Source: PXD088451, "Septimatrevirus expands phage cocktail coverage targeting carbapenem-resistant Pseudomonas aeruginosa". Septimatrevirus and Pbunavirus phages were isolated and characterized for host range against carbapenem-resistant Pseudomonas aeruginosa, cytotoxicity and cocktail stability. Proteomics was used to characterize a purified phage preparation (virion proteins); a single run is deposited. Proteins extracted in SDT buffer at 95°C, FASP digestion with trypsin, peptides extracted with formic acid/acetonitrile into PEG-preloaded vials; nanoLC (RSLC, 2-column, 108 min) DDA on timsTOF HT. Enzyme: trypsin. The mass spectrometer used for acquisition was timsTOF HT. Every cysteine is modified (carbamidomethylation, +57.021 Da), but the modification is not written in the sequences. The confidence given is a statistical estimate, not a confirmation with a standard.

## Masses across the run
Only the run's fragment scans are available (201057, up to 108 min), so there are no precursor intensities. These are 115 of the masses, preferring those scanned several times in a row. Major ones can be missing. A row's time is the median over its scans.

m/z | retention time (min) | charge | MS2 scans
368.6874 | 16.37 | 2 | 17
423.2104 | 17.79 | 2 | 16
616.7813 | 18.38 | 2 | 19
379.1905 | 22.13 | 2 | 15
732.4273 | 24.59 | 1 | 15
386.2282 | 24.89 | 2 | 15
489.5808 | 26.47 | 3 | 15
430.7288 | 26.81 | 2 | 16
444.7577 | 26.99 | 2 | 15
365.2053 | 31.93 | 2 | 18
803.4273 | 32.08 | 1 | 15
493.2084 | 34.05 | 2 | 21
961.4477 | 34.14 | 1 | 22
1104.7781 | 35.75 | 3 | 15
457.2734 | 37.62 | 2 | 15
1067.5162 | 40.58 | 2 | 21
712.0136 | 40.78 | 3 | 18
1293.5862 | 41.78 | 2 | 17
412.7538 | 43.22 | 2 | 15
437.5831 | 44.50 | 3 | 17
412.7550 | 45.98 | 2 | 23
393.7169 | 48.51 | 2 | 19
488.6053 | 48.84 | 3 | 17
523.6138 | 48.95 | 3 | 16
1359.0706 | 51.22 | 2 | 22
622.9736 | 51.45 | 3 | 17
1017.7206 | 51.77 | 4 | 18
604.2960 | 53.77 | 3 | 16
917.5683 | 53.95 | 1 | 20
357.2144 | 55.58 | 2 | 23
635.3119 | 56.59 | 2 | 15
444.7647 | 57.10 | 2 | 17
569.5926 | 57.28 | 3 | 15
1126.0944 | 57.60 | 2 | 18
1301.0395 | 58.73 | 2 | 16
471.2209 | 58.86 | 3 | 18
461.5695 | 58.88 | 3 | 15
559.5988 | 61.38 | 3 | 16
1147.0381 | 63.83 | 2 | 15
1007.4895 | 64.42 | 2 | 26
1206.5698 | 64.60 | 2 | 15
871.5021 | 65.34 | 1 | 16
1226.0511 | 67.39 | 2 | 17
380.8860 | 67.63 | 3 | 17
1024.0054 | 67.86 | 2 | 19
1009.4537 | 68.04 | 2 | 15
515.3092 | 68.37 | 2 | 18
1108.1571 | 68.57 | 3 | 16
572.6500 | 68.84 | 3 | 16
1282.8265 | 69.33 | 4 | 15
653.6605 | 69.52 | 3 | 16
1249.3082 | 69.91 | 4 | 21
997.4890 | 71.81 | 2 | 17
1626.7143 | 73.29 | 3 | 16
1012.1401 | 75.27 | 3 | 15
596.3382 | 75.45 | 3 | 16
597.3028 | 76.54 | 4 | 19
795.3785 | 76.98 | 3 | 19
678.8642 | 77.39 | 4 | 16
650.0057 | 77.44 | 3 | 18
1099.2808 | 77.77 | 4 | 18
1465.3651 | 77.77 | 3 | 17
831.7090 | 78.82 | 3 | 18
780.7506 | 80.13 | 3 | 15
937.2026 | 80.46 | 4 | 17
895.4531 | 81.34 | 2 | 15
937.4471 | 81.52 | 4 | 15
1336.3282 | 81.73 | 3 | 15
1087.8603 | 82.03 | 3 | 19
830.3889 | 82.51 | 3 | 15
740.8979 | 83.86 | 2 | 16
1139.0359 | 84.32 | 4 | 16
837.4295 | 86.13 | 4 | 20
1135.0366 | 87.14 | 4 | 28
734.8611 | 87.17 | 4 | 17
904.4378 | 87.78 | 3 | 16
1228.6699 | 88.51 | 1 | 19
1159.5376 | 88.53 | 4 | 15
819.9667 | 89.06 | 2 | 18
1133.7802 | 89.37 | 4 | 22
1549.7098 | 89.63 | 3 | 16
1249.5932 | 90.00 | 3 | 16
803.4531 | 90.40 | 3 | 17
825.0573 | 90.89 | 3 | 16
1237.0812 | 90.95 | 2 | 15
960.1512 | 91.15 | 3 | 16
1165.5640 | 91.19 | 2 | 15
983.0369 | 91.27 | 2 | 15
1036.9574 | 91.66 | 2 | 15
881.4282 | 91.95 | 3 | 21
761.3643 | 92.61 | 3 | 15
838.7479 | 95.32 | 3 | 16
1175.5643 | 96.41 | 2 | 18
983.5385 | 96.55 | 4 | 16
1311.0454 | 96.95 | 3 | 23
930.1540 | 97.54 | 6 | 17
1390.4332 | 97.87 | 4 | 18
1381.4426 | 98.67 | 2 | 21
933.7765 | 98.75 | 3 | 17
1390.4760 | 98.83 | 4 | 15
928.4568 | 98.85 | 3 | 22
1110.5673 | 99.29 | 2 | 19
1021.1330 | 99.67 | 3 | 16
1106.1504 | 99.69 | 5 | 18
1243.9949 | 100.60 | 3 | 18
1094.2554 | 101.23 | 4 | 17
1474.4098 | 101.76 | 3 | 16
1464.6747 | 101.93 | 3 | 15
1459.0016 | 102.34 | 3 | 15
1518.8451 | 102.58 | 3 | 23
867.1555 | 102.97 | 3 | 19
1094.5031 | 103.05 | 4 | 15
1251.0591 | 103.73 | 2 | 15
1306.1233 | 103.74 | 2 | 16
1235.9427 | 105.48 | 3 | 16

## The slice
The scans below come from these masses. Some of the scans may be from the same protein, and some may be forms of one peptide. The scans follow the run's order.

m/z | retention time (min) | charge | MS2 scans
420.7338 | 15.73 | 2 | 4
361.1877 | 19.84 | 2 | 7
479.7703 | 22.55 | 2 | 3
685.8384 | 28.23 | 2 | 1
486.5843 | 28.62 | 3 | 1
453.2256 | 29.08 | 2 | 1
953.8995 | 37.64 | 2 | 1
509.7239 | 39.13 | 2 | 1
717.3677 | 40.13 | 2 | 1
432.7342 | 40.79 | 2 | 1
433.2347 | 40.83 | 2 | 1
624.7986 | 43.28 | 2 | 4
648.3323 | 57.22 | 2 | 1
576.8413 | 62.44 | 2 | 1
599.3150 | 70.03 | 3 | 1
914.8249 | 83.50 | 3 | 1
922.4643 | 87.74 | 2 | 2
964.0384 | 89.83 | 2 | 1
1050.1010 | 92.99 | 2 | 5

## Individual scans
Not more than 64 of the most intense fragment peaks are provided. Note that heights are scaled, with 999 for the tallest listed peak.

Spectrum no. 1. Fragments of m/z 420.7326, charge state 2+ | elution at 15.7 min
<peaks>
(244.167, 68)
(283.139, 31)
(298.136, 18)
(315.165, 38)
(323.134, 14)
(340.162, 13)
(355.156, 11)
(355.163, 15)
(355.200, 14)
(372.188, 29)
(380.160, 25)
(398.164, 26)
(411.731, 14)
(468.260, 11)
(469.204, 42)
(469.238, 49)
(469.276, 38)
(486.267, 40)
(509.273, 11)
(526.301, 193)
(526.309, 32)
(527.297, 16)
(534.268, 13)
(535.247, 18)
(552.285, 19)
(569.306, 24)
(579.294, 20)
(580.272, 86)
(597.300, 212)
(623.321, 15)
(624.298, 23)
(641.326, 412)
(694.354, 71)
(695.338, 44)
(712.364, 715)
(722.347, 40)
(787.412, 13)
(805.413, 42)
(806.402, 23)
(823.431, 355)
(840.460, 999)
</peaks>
Sequence: KADGPQPK (prob. 0.99)
Identified fragments: 244.167 (y2), 283.139 (int(GPQ)), 298.136 (b3-NH3), 315.165 (b3), 355.163 (b4-NH3), 355.200 (y3-NH3), 372.188 (b4), 411.731 (parent-H2O++), 469.238 (b5), 469.276 (y4), 509.273 (y5-NH3), 526.301 (y5), 569.306 (a6), 579.294 (b6-H2O), 580.272 (b6-NH3), 597.300 (b6), 623.321 (y6-H2O), 624.298 (y6-NH3), 641.326 (y6), 694.354 (b7), 695.338 (y7-NH3), 712.364 (y7), 840.460 (parent)

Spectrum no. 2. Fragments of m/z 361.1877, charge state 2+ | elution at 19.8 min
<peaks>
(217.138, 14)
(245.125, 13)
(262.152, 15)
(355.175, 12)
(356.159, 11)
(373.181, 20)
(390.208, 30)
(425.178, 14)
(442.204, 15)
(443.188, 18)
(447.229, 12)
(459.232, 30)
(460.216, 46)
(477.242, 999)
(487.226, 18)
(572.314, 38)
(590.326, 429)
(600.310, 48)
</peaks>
Sequence: MLGGRTS (prob. 0.75)
Identified fragments: 217.138 (a2), 459.232 (y5-H2O), 460.216 (y5-NH3), 477.242 (y5), 572.314 (y6-H2O), 590.326 (y6)

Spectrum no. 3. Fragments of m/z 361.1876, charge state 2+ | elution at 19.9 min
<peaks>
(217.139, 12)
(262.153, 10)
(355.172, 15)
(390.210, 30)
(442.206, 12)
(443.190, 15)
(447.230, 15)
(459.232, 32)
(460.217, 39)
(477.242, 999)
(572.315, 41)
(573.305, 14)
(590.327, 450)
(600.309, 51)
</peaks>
Sequence: MLGGRTS (prob. 0.80)
Identified fragments: 217.139 (a2), 459.232 (y5-H2O), 460.217 (y5-NH3), 477.242 (y5), 572.315 (y6-H2O), 573.305 (y6-NH3), 590.327 (y6)

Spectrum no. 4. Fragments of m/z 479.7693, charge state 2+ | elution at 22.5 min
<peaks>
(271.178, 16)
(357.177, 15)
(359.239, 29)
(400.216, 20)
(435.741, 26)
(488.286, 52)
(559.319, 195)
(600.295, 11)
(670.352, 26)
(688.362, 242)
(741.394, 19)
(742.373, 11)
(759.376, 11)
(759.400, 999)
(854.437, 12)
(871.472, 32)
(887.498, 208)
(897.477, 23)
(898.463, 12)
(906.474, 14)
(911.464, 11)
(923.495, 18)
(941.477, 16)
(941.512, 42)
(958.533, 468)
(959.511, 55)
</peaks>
Sequence: AKAEAEALR (prob. 0.99)
Identified fragments: 271.178 (b3), 359.239 (y3), 400.216 (b4), 435.741 (y8-NH3++), 488.286 (y4), 559.319 (y5), 600.295 (b6), 670.352 (y6-H2O), 688.362 (y6), 741.394 (y7-H2O), 742.373 (y7-NH3), 759.400 (y7), 887.498 (y8), 958.533 (parent)

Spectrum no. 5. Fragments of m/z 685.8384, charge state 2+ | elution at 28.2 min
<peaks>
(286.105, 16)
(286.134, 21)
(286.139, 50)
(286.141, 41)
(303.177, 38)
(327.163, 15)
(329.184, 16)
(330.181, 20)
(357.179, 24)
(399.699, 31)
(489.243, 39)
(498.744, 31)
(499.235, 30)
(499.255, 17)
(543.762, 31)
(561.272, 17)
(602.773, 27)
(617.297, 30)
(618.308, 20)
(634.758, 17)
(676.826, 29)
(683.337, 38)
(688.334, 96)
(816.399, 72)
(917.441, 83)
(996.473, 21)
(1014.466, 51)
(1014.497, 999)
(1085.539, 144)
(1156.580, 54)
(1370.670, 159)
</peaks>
Sequence: VDAAPTQAQADGAR (prob. 0.99)
Identified fragments: 286.139 (b3), 303.177 (y3), 329.184 (a4), 357.179 (b4), 399.699 (y8-H2O++), 489.243 (y5), 498.744 (y10-H2O++), 499.235 (y10-NH3++), 617.297 (y6), 676.826 (parent-H2O++), 683.337 (b7), 688.334 (y7), 816.399 (y8), 917.441 (y9), 996.473 (y10-H2O), 1014.497 (y10), 1085.539 (y11), 1156.580 (y12), 1370.670 (parent)

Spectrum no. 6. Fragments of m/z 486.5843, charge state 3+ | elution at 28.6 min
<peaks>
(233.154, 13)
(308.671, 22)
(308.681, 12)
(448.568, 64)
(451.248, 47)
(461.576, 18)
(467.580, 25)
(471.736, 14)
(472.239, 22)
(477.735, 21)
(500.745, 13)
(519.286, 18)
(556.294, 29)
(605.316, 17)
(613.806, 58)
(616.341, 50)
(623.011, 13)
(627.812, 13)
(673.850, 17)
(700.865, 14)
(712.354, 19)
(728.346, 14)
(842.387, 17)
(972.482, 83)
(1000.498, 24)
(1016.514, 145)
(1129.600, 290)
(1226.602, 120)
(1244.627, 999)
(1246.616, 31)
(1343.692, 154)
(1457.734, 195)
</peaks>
Sequence: GGVDLDREPESKR (prob. 0.99)
Identified fragments: 308.671 (y5++), 448.568 (y11+++), 451.248 (y7++), 467.580 (y12+++), 519.286 (y4), 556.294 (y9-H2O++), 613.806 (y10-H2O++), 616.341 (y5), 700.865 (y12++), 1016.514 (y8), 1129.600 (y9), 1226.602 (y10-H2O), 1244.627 (y10), 1343.692 (y11), 1457.734 (parent)

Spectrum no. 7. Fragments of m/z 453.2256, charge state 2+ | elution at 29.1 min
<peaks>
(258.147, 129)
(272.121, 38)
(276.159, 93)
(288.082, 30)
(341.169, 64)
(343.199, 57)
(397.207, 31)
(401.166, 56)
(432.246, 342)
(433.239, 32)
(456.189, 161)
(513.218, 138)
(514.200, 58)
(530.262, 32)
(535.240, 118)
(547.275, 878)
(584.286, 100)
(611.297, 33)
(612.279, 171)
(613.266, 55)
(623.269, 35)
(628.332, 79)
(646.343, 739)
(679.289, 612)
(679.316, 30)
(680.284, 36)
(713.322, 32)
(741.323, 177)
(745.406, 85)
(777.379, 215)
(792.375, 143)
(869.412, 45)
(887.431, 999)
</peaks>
Sequence: QMVDGVEK (prob. 0.95)
Identified fragments: 258.147 (y2-H2O), 276.159 (y2), 341.169 (b3-H2O), 401.166 (int(DGVE)), 432.246 (y4), 456.189 (b4-H2O), 513.218 (b5-H2O), 514.200 (b5-NH3), 547.275 (y5), 612.279 (b6-H2O), 613.266 (b6-NH3), 628.332 (y6-H2O), 646.343 (y6), 741.323 (b7-H2O), 777.379 (y7)

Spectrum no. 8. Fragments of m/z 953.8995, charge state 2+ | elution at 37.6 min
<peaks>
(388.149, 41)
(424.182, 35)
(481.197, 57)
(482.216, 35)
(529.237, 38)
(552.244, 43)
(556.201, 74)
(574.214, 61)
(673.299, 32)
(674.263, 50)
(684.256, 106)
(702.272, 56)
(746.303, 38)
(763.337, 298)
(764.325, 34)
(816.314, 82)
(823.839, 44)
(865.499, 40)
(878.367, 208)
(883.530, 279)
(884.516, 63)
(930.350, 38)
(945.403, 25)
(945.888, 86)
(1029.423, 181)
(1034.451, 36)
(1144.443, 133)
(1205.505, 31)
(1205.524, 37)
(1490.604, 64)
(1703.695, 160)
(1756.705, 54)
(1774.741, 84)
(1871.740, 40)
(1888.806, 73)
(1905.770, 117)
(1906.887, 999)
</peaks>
Sequence: GGDASGEGANGGVDPNAGYGAN (prob. 0.99)
Identified fragments: 388.149 (b5), 424.182 (y4), 481.197 (y5), 552.244 (y6), 556.201 (b7-H2O), 574.214 (b7), 684.256 (b9-H2O), 702.272 (b9), 746.303 (y8-NH3), 763.337 (y8), 816.314 (b10), 878.367 (y9), 930.350 (b12), 1029.423 (b13), 1034.451 (y11), 1144.443 (b14), 1205.524 (y13), 1703.695 (b20), 1756.705 (b21-H2O), 1774.741 (b21)

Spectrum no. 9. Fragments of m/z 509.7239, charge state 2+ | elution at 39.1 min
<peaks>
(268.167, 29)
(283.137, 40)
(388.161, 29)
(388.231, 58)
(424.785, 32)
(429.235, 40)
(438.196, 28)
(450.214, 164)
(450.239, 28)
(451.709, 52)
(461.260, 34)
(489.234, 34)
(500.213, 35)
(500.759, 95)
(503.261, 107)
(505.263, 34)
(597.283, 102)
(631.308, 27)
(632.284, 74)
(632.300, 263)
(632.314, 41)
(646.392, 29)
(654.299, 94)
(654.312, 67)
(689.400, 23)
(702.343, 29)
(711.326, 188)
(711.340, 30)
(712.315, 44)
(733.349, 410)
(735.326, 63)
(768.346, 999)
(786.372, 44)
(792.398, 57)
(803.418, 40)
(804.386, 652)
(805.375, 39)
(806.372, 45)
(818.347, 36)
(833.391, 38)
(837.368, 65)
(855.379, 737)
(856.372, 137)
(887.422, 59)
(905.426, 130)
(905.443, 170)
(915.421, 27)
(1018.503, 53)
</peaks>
Sequence: YSGGGFSGMR (prob. 0.99)
Identified fragments: 450.214 (y4), 597.283 (y5), 654.299 (y6), 711.326 (y7), 768.346 (y8), 837.368 (y9-H2O), 855.379 (y9)

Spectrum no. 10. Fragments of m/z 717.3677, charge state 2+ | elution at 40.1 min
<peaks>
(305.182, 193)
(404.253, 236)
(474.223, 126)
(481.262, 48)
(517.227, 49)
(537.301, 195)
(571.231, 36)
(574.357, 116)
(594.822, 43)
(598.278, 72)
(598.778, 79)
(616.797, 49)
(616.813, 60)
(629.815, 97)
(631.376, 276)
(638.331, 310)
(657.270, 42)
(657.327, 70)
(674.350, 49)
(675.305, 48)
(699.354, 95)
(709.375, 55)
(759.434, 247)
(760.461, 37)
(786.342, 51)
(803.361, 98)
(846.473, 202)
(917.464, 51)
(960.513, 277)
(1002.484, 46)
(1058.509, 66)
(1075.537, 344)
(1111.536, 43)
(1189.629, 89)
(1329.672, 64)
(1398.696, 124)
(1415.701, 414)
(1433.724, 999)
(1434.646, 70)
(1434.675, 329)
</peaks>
Sequence: SASLDNSQGGIVSAK (prob. 0.99)
Identified fragments: 305.182 (y3), 404.253 (y4), 474.223 (b5), 571.231 (b6-NH3), 574.357 (y6), 594.822 (y12++), 629.815 (y13-NH3++), 631.376 (y7), 638.331 (y13++), 675.305 (b7), 759.434 (y8), 803.361 (b8), 846.473 (y9), 960.513 (y10), 1058.509 (y11-NH3), 1075.537 (y11), 1111.536 (b12-H2O), 1329.672 (y14-NH3), 1433.724 (parent)

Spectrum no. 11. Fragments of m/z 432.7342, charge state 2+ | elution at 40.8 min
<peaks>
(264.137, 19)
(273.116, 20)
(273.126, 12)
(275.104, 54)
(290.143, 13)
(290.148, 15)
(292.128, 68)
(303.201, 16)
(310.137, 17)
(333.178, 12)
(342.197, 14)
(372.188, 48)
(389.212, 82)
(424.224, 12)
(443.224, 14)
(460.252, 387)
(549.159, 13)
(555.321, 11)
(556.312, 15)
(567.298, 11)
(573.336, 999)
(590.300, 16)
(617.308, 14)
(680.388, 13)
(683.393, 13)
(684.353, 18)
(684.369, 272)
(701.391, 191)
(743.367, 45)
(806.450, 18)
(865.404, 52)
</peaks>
Sequence: YQLAVDR (prob. 0.99)
Identified fragments: 264.137 (a2), 273.116 (y2-NH3), 275.104 (b2-NH3), 290.148 (y2), 292.128 (b2), 342.197 (y6-H2O++), 372.188 (y3-NH3), 389.212 (y3), 424.224 (parent-NH3++), 443.224 (y4-NH3), 460.252 (y4), 555.321 (y5-H2O), 556.312 (y5-NH3), 573.336 (y5), 683.393 (y6-H2O), 684.369 (y6-NH3), 701.391 (y6)

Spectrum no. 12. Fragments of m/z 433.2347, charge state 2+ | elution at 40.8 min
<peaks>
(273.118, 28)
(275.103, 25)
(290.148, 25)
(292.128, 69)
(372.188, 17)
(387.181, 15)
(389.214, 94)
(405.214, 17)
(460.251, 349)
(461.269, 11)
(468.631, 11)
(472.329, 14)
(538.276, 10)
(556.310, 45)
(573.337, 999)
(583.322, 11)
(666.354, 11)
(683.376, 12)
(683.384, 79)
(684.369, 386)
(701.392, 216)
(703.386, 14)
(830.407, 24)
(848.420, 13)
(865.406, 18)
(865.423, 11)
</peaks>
Sequence: YQLAVDR with an M+1 precursor (prob. 0.99)
Identified fragments: 273.118 (y2-NH3), 275.103 (b2-NH3), 290.148 (y2), 292.128 (b2), 372.188 (y3-NH3), 389.214 (y3), 405.214 (b3), 460.251 (y4), 556.310 (y5-NH3), 573.337 (y5), 683.384 (y6-H2O), 684.369 (y6-NH3), 701.392 (y6)

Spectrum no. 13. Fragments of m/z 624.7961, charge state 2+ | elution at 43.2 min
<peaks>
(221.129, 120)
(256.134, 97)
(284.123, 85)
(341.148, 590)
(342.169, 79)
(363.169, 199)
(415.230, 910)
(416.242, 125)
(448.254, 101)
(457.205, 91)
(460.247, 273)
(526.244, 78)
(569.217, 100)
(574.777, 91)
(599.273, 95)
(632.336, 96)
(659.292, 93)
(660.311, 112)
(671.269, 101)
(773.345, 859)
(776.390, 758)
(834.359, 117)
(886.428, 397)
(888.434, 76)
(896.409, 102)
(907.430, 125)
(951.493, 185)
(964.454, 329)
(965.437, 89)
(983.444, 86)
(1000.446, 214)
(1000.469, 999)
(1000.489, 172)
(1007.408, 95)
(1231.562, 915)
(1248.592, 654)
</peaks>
Sequence: TFNLNDEPGNK (prob. 0.99)
Identified fragments: 221.129 (a2), 284.123 (int(EPG)), 363.169 (b3), 415.230 (y4), 457.205 (int(NLND)), 659.292 (y6), 773.345 (y7), 834.359 (b7), 886.428 (y8), 983.444 (y9-NH3), 1000.469 (y9), 1248.592 (parent)

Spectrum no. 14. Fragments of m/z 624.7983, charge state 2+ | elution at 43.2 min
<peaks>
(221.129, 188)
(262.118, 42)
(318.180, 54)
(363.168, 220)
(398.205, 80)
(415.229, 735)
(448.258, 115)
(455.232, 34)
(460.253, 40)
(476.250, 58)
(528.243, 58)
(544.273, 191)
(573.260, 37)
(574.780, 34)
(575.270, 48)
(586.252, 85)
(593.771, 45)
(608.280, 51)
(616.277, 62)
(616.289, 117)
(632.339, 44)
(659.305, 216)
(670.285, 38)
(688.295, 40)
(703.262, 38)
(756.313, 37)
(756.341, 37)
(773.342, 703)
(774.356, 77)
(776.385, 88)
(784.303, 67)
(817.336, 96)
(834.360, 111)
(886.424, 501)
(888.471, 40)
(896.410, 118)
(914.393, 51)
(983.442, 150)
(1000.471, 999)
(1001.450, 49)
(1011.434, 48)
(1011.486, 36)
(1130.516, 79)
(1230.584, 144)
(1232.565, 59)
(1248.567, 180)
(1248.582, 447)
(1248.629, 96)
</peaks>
The same precursor as scan 13 and at about the same time. Recurring here: that scan's b3, b7, y4, y6, y7, y8 and y9.
Sequence: TFNLNDEPGNK (prob. 0.99)
Identified fragments: 221.129 (a2), 262.118 (int(FN)), 318.180 (y3), 363.168 (b3), 398.205 (y4-NH3), 415.229 (y4), 448.258 (a4), 476.250 (b4), 544.273 (y5), 573.260 (b5-NH3), 616.289 (parent-NH3++), 659.305 (y6), 688.295 (b6-NH3), 756.313 (y7-NH3), 773.342 (y7), 817.336 (b7-NH3), 834.360 (b7), 886.424 (y8), 914.393 (b8-NH3), 983.442 (y9-NH3), 1000.471 (y9), 1130.516 (y10-NH3), 1248.582 (parent)

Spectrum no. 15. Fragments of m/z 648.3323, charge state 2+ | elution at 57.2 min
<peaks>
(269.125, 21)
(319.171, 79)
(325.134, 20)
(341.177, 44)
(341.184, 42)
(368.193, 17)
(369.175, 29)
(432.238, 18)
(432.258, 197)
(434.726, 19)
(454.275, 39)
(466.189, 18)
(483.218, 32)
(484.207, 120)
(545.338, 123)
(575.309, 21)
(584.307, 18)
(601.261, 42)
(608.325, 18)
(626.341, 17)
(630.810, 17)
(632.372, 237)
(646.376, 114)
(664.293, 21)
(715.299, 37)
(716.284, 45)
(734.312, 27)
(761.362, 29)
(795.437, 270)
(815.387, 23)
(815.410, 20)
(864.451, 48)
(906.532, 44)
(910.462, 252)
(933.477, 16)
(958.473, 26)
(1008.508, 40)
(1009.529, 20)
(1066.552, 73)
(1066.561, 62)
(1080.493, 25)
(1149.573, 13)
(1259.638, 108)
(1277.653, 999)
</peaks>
Sequence: QTGVDYSILSGR (prob. 0.99)
Identified fragments: 269.125 (b3-H2O), 319.171 (y3), 368.193 (b4-H2O), 369.175 (b4-NH3), 432.258 (y4), 483.218 (b5-H2O), 484.207 (b5-NH3), 545.338 (y5), 584.307 (y11++), 632.372 (y6), 664.293 (b6), 795.437 (y7), 910.462 (y8), 1009.529 (y9), 1066.552 (y10)

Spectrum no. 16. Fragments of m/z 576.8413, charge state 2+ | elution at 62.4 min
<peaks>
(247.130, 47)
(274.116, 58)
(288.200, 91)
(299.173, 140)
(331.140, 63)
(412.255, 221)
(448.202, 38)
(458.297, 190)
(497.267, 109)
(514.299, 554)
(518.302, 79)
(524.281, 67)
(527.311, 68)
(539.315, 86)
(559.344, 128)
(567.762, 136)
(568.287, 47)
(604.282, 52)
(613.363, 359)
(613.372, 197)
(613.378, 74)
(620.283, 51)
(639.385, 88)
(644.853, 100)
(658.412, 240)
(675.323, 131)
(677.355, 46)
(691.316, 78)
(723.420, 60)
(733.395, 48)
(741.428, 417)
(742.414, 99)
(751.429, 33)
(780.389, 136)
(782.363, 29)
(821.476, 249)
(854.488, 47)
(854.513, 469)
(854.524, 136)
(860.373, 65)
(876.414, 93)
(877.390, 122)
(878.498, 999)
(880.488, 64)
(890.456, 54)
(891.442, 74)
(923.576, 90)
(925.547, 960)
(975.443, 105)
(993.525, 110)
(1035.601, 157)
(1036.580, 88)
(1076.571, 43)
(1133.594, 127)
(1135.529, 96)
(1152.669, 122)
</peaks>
Sequence: VQALQVPELR (prob. 0.99)
Identified fragments: 288.200 (y2), 299.173 (b3), 412.255 (b4), 497.267 (y4-NH3), 514.299 (y4), 518.302 (y9-H2O++), 527.311 (y9++), 613.363 (y5), 639.385 (b6), 723.420 (y6-H2O), 741.428 (y6), 854.513 (y7), 925.547 (y8), 1035.601 (y9-H2O), 1036.580 (y9-NH3), 1152.669 (parent)

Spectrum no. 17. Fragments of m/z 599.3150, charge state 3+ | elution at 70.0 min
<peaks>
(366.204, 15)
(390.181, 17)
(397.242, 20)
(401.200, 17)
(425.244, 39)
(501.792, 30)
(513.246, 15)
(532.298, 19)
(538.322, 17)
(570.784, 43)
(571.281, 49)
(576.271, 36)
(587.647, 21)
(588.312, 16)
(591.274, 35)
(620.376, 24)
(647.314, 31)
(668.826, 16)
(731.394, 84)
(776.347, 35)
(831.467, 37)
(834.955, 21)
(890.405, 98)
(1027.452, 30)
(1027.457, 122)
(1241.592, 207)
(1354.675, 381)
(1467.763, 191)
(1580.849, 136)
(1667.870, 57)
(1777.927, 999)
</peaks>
Sequence: QSLLITLHNEAWGGEK (prob. 0.99)
Identified fragments: 425.244 (b4-NH3), 501.792 (b9-H2O++), 538.322 (b5-NH3), 570.784 (y10++), 571.281 (y10++ M+1), 576.271 (y5), 647.314 (y6), 668.826 (y12-H2O++), 776.347 (y7), 890.405 (y8), 1027.457 (y9), 1241.592 (y11), 1354.675 (y12), 1467.763 (y13), 1580.849 (y14), 1667.870 (y15)

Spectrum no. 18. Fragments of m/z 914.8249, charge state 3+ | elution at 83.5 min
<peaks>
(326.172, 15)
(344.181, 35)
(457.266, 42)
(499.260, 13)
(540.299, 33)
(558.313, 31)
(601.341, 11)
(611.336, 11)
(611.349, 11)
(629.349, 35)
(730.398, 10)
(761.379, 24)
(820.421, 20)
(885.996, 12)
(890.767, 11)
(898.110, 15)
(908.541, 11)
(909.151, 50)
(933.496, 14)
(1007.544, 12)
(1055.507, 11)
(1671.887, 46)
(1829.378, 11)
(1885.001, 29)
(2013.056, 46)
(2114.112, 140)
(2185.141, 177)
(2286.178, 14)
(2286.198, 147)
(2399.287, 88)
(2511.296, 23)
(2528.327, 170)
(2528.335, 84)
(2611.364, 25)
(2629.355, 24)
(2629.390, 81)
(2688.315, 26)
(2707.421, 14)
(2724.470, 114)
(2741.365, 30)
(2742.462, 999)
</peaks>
Sequence: ITELTATQNVITNELERNEELAIK (prob. 0.90)
Identified fragments: 326.172 (b3-H2O), 344.181 (b3), 457.266 (b4), 540.299 (b5-H2O), 558.313 (b5), 611.336 (b6-H2O), 629.349 (b6), 730.398 (b7), 909.151 (parent-NH3+++), 1671.887 (y14), 1885.001 (y16), 2013.056 (y17), 2114.112 (y18), 2185.141 (y19), 2286.198 (y20), 2399.287 (y21), 2511.296 (y22-NH3), 2528.327 (y22), 2611.364 (y23-H2O), 2629.355 (y23), 2742.462 (parent)

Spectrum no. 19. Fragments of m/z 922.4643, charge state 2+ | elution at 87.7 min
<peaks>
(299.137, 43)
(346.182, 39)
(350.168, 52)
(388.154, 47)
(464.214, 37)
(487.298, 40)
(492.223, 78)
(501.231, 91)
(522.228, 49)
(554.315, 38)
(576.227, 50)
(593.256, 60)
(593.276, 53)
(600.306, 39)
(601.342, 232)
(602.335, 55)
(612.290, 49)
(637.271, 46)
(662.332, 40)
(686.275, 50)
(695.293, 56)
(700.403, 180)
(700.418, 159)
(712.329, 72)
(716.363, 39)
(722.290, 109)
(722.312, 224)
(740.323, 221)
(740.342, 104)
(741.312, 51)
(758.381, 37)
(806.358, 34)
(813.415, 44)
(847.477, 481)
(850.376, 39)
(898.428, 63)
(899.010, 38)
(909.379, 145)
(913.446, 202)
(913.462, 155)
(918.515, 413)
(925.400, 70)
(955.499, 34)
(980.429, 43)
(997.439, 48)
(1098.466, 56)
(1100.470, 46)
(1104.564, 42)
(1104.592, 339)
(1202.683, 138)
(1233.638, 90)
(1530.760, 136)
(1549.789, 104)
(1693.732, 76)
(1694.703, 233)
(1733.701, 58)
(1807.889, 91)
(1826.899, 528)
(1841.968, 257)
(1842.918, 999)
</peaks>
Sequence: FFTNTEWAFVNAAVAR (prob. 0.99)
Identified fragments: 464.214 (int(FTNT)), 487.298 (y5), 492.223 (b4-H2O), 593.276 (b5-H2O), 601.342 (y6), 700.403 (y7), 712.329 (a6), 722.312 (b6-H2O), 740.323 (b6), 847.477 (y8), 909.379 (b7-NH3), 918.515 (y9), 997.439 (b8), 1104.592 (y10), 1233.638 (y11)

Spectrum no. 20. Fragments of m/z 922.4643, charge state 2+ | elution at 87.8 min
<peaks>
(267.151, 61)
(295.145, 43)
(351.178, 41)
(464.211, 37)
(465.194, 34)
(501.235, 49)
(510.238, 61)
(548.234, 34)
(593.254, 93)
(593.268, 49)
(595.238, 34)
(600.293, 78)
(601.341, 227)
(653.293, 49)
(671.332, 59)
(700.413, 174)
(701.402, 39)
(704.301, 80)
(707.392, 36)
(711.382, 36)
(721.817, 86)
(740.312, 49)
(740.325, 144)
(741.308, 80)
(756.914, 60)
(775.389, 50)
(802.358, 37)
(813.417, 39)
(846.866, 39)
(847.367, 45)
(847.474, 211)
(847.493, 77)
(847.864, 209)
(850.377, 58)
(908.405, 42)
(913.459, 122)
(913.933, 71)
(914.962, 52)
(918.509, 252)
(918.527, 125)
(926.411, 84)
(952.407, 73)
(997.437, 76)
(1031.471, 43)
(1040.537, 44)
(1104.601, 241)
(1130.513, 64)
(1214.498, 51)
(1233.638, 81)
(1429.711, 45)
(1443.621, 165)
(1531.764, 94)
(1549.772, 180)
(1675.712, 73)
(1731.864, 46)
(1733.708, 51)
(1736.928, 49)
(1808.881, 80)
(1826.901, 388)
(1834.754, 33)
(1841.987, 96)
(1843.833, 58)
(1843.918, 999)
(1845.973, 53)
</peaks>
The same precursor as scan 19 and at about the same time. Shared peaks include that scan's b6, b8, y6, y7, y8, y9, y10 and y11.
Sequence: FFTNTEWAFVNAAVAR (prob. 0.99)
Identified fragments: 267.151 (a2), 295.145 (b2), 464.211 (int(FTNT)), 510.238 (b4), 593.268 (b5-H2O), 601.341 (y6), 700.413 (y7), 740.325 (b6), 775.389 (y14++), 847.474 (y8), 908.405 (b7-H2O), 913.459 (parent-H2O++), 913.933 (parent-NH3++), 918.509 (y9), 926.411 (b7), 997.437 (b8), 1104.601 (y10), 1233.638 (y11), 1531.764 (y14-H2O), 1549.772 (y14), 1843.918 (parent)

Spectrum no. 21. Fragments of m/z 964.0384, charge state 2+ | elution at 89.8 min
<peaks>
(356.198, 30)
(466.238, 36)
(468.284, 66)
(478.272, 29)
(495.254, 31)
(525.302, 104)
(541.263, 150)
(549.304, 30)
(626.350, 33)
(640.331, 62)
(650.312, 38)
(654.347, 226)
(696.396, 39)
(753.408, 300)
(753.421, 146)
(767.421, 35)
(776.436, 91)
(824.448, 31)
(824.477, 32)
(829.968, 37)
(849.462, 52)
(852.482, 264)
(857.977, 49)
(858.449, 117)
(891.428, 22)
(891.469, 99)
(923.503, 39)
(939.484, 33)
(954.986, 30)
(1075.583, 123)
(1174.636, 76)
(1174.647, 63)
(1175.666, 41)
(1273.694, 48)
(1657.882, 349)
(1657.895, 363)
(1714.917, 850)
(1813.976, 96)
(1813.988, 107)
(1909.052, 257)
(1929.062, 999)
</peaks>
Sequence: LVGPTGEVVLADINASMLK (prob. 0.99)
Identified fragments: 468.284 (b5), 478.272 (y4), 525.302 (b6), 549.304 (y5), 626.350 (a7), 654.347 (b7), 753.408 (b8), 776.436 (y7), 852.482 (b9), 891.469 (y8), 1075.583 (y10), 1174.647 (y11), 1273.694 (y12), 1657.882 (y16), 1714.917 (y17), 1813.976 (y18)

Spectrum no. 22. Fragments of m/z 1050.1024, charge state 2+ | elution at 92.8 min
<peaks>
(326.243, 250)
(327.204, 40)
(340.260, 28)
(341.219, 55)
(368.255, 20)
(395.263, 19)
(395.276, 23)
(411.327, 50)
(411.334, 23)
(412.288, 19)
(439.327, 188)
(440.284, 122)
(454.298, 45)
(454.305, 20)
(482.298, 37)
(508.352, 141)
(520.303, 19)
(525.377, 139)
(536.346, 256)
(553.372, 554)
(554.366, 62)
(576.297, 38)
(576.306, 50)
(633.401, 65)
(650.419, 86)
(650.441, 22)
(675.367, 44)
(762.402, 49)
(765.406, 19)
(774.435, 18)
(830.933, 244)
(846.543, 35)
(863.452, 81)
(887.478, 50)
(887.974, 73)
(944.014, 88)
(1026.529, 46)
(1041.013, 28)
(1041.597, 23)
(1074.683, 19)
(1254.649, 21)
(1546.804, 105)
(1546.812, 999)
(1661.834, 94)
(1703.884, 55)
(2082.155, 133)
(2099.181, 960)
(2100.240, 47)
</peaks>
Sequence: VLLLNPPVNLYTSVSNLDK (prob. 0.90)
Identified fragments: 326.243 (b3), 327.204 (int(VNL)), 340.260 (int(LLL)), 341.219 (int(LLN)), 411.334 (a4), 439.327 (b4), 454.305 (int(LLLN)), 525.377 (a5), 536.346 (b5-NH3), 553.372 (b5), 576.297 (y5), 633.401 (b6-NH3), 650.419 (b6), 675.367 (y6), 762.402 (y7), 765.406 (y14-NH3++), 830.933 (y15++), 846.543 (b8), 863.452 (y8), 887.478 (y16++), 887.974 (y16++ M+1), 944.014 (y17++), 1026.529 (y9), 1041.597 (parent-NH3++), 1546.812 (y14), 2099.181 (parent)

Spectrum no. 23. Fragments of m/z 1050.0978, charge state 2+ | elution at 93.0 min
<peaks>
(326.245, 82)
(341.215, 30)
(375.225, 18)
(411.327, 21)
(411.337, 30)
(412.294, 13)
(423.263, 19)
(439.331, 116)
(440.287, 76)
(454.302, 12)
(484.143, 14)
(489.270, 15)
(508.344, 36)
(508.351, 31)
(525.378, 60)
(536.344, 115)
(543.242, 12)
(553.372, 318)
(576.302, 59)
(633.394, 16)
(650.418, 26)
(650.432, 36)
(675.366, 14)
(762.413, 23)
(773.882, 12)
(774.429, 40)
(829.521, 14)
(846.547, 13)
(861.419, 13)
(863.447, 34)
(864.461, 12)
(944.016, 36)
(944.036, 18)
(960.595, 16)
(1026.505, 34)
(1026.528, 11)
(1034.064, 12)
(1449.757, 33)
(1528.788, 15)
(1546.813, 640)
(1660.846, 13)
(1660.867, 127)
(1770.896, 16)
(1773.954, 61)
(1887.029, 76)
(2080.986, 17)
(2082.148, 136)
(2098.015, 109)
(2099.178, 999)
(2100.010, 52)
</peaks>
The same precursor as scan 22 and at about the same time. Shared peaks include that scan's b6, b8, y5, y6, y7, y8, y14 and y17++.
Sequence: VLLLNPPVNLYTSVSNLDK (prob. 0.99)
Identified fragments: 326.245 (b3), 375.225 (y3), 411.337 (a4), 439.331 (b4), 454.302 (int(LLLN)), 489.270 (y4), 525.378 (a5), 536.344 (b5-NH3), 553.372 (b5), 576.302 (y5), 633.394 (b6-NH3), 650.418 (b6), 675.366 (y6), 762.413 (y7), 829.521 (b8-NH3), 846.547 (b8), 863.447 (y8), 944.016 (y17++), 960.595 (b9), 1026.505 (y9), 1449.757 (y13), 1528.788 (y14-H2O), 1546.813 (y14), 1660.846 (y15), 1773.954 (y16), 1887.029 (y17), 2099.178 (parent)

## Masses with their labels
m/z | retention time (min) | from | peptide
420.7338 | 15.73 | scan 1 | KADGPQPK
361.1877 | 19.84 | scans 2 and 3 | MLGGRTS (uncertain)
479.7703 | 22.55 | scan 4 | AKAEAEALR
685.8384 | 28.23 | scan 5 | VDAAPTQAQADGAR
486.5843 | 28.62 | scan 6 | GGVDLDREPESKR
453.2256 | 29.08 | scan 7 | QMVDGVEK
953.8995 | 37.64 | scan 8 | GGDASGEGANGGVDPNAGYGAN
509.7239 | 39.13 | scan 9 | YSGGGFSGMR
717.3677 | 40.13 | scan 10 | SASLDNSQGGIVSAK
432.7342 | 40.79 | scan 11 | YQLAVDR
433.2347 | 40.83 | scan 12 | YQLAVDR with an M+1 precursor
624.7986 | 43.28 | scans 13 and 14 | TFNLNDEPGNK
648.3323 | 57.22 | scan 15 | QTGVDYSILSGR
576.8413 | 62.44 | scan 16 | VQALQVPELR
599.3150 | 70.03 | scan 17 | QSLLITLHNEAWGGEK
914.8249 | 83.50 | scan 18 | ITELTATQNVITNELERNEELAIK
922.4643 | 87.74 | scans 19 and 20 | FFTNTEWAFVNAAVAR
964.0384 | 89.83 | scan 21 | LVGPTGEVVLADINASMLK
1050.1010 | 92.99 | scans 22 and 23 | VLLLNPPVNLYTSVSNLDK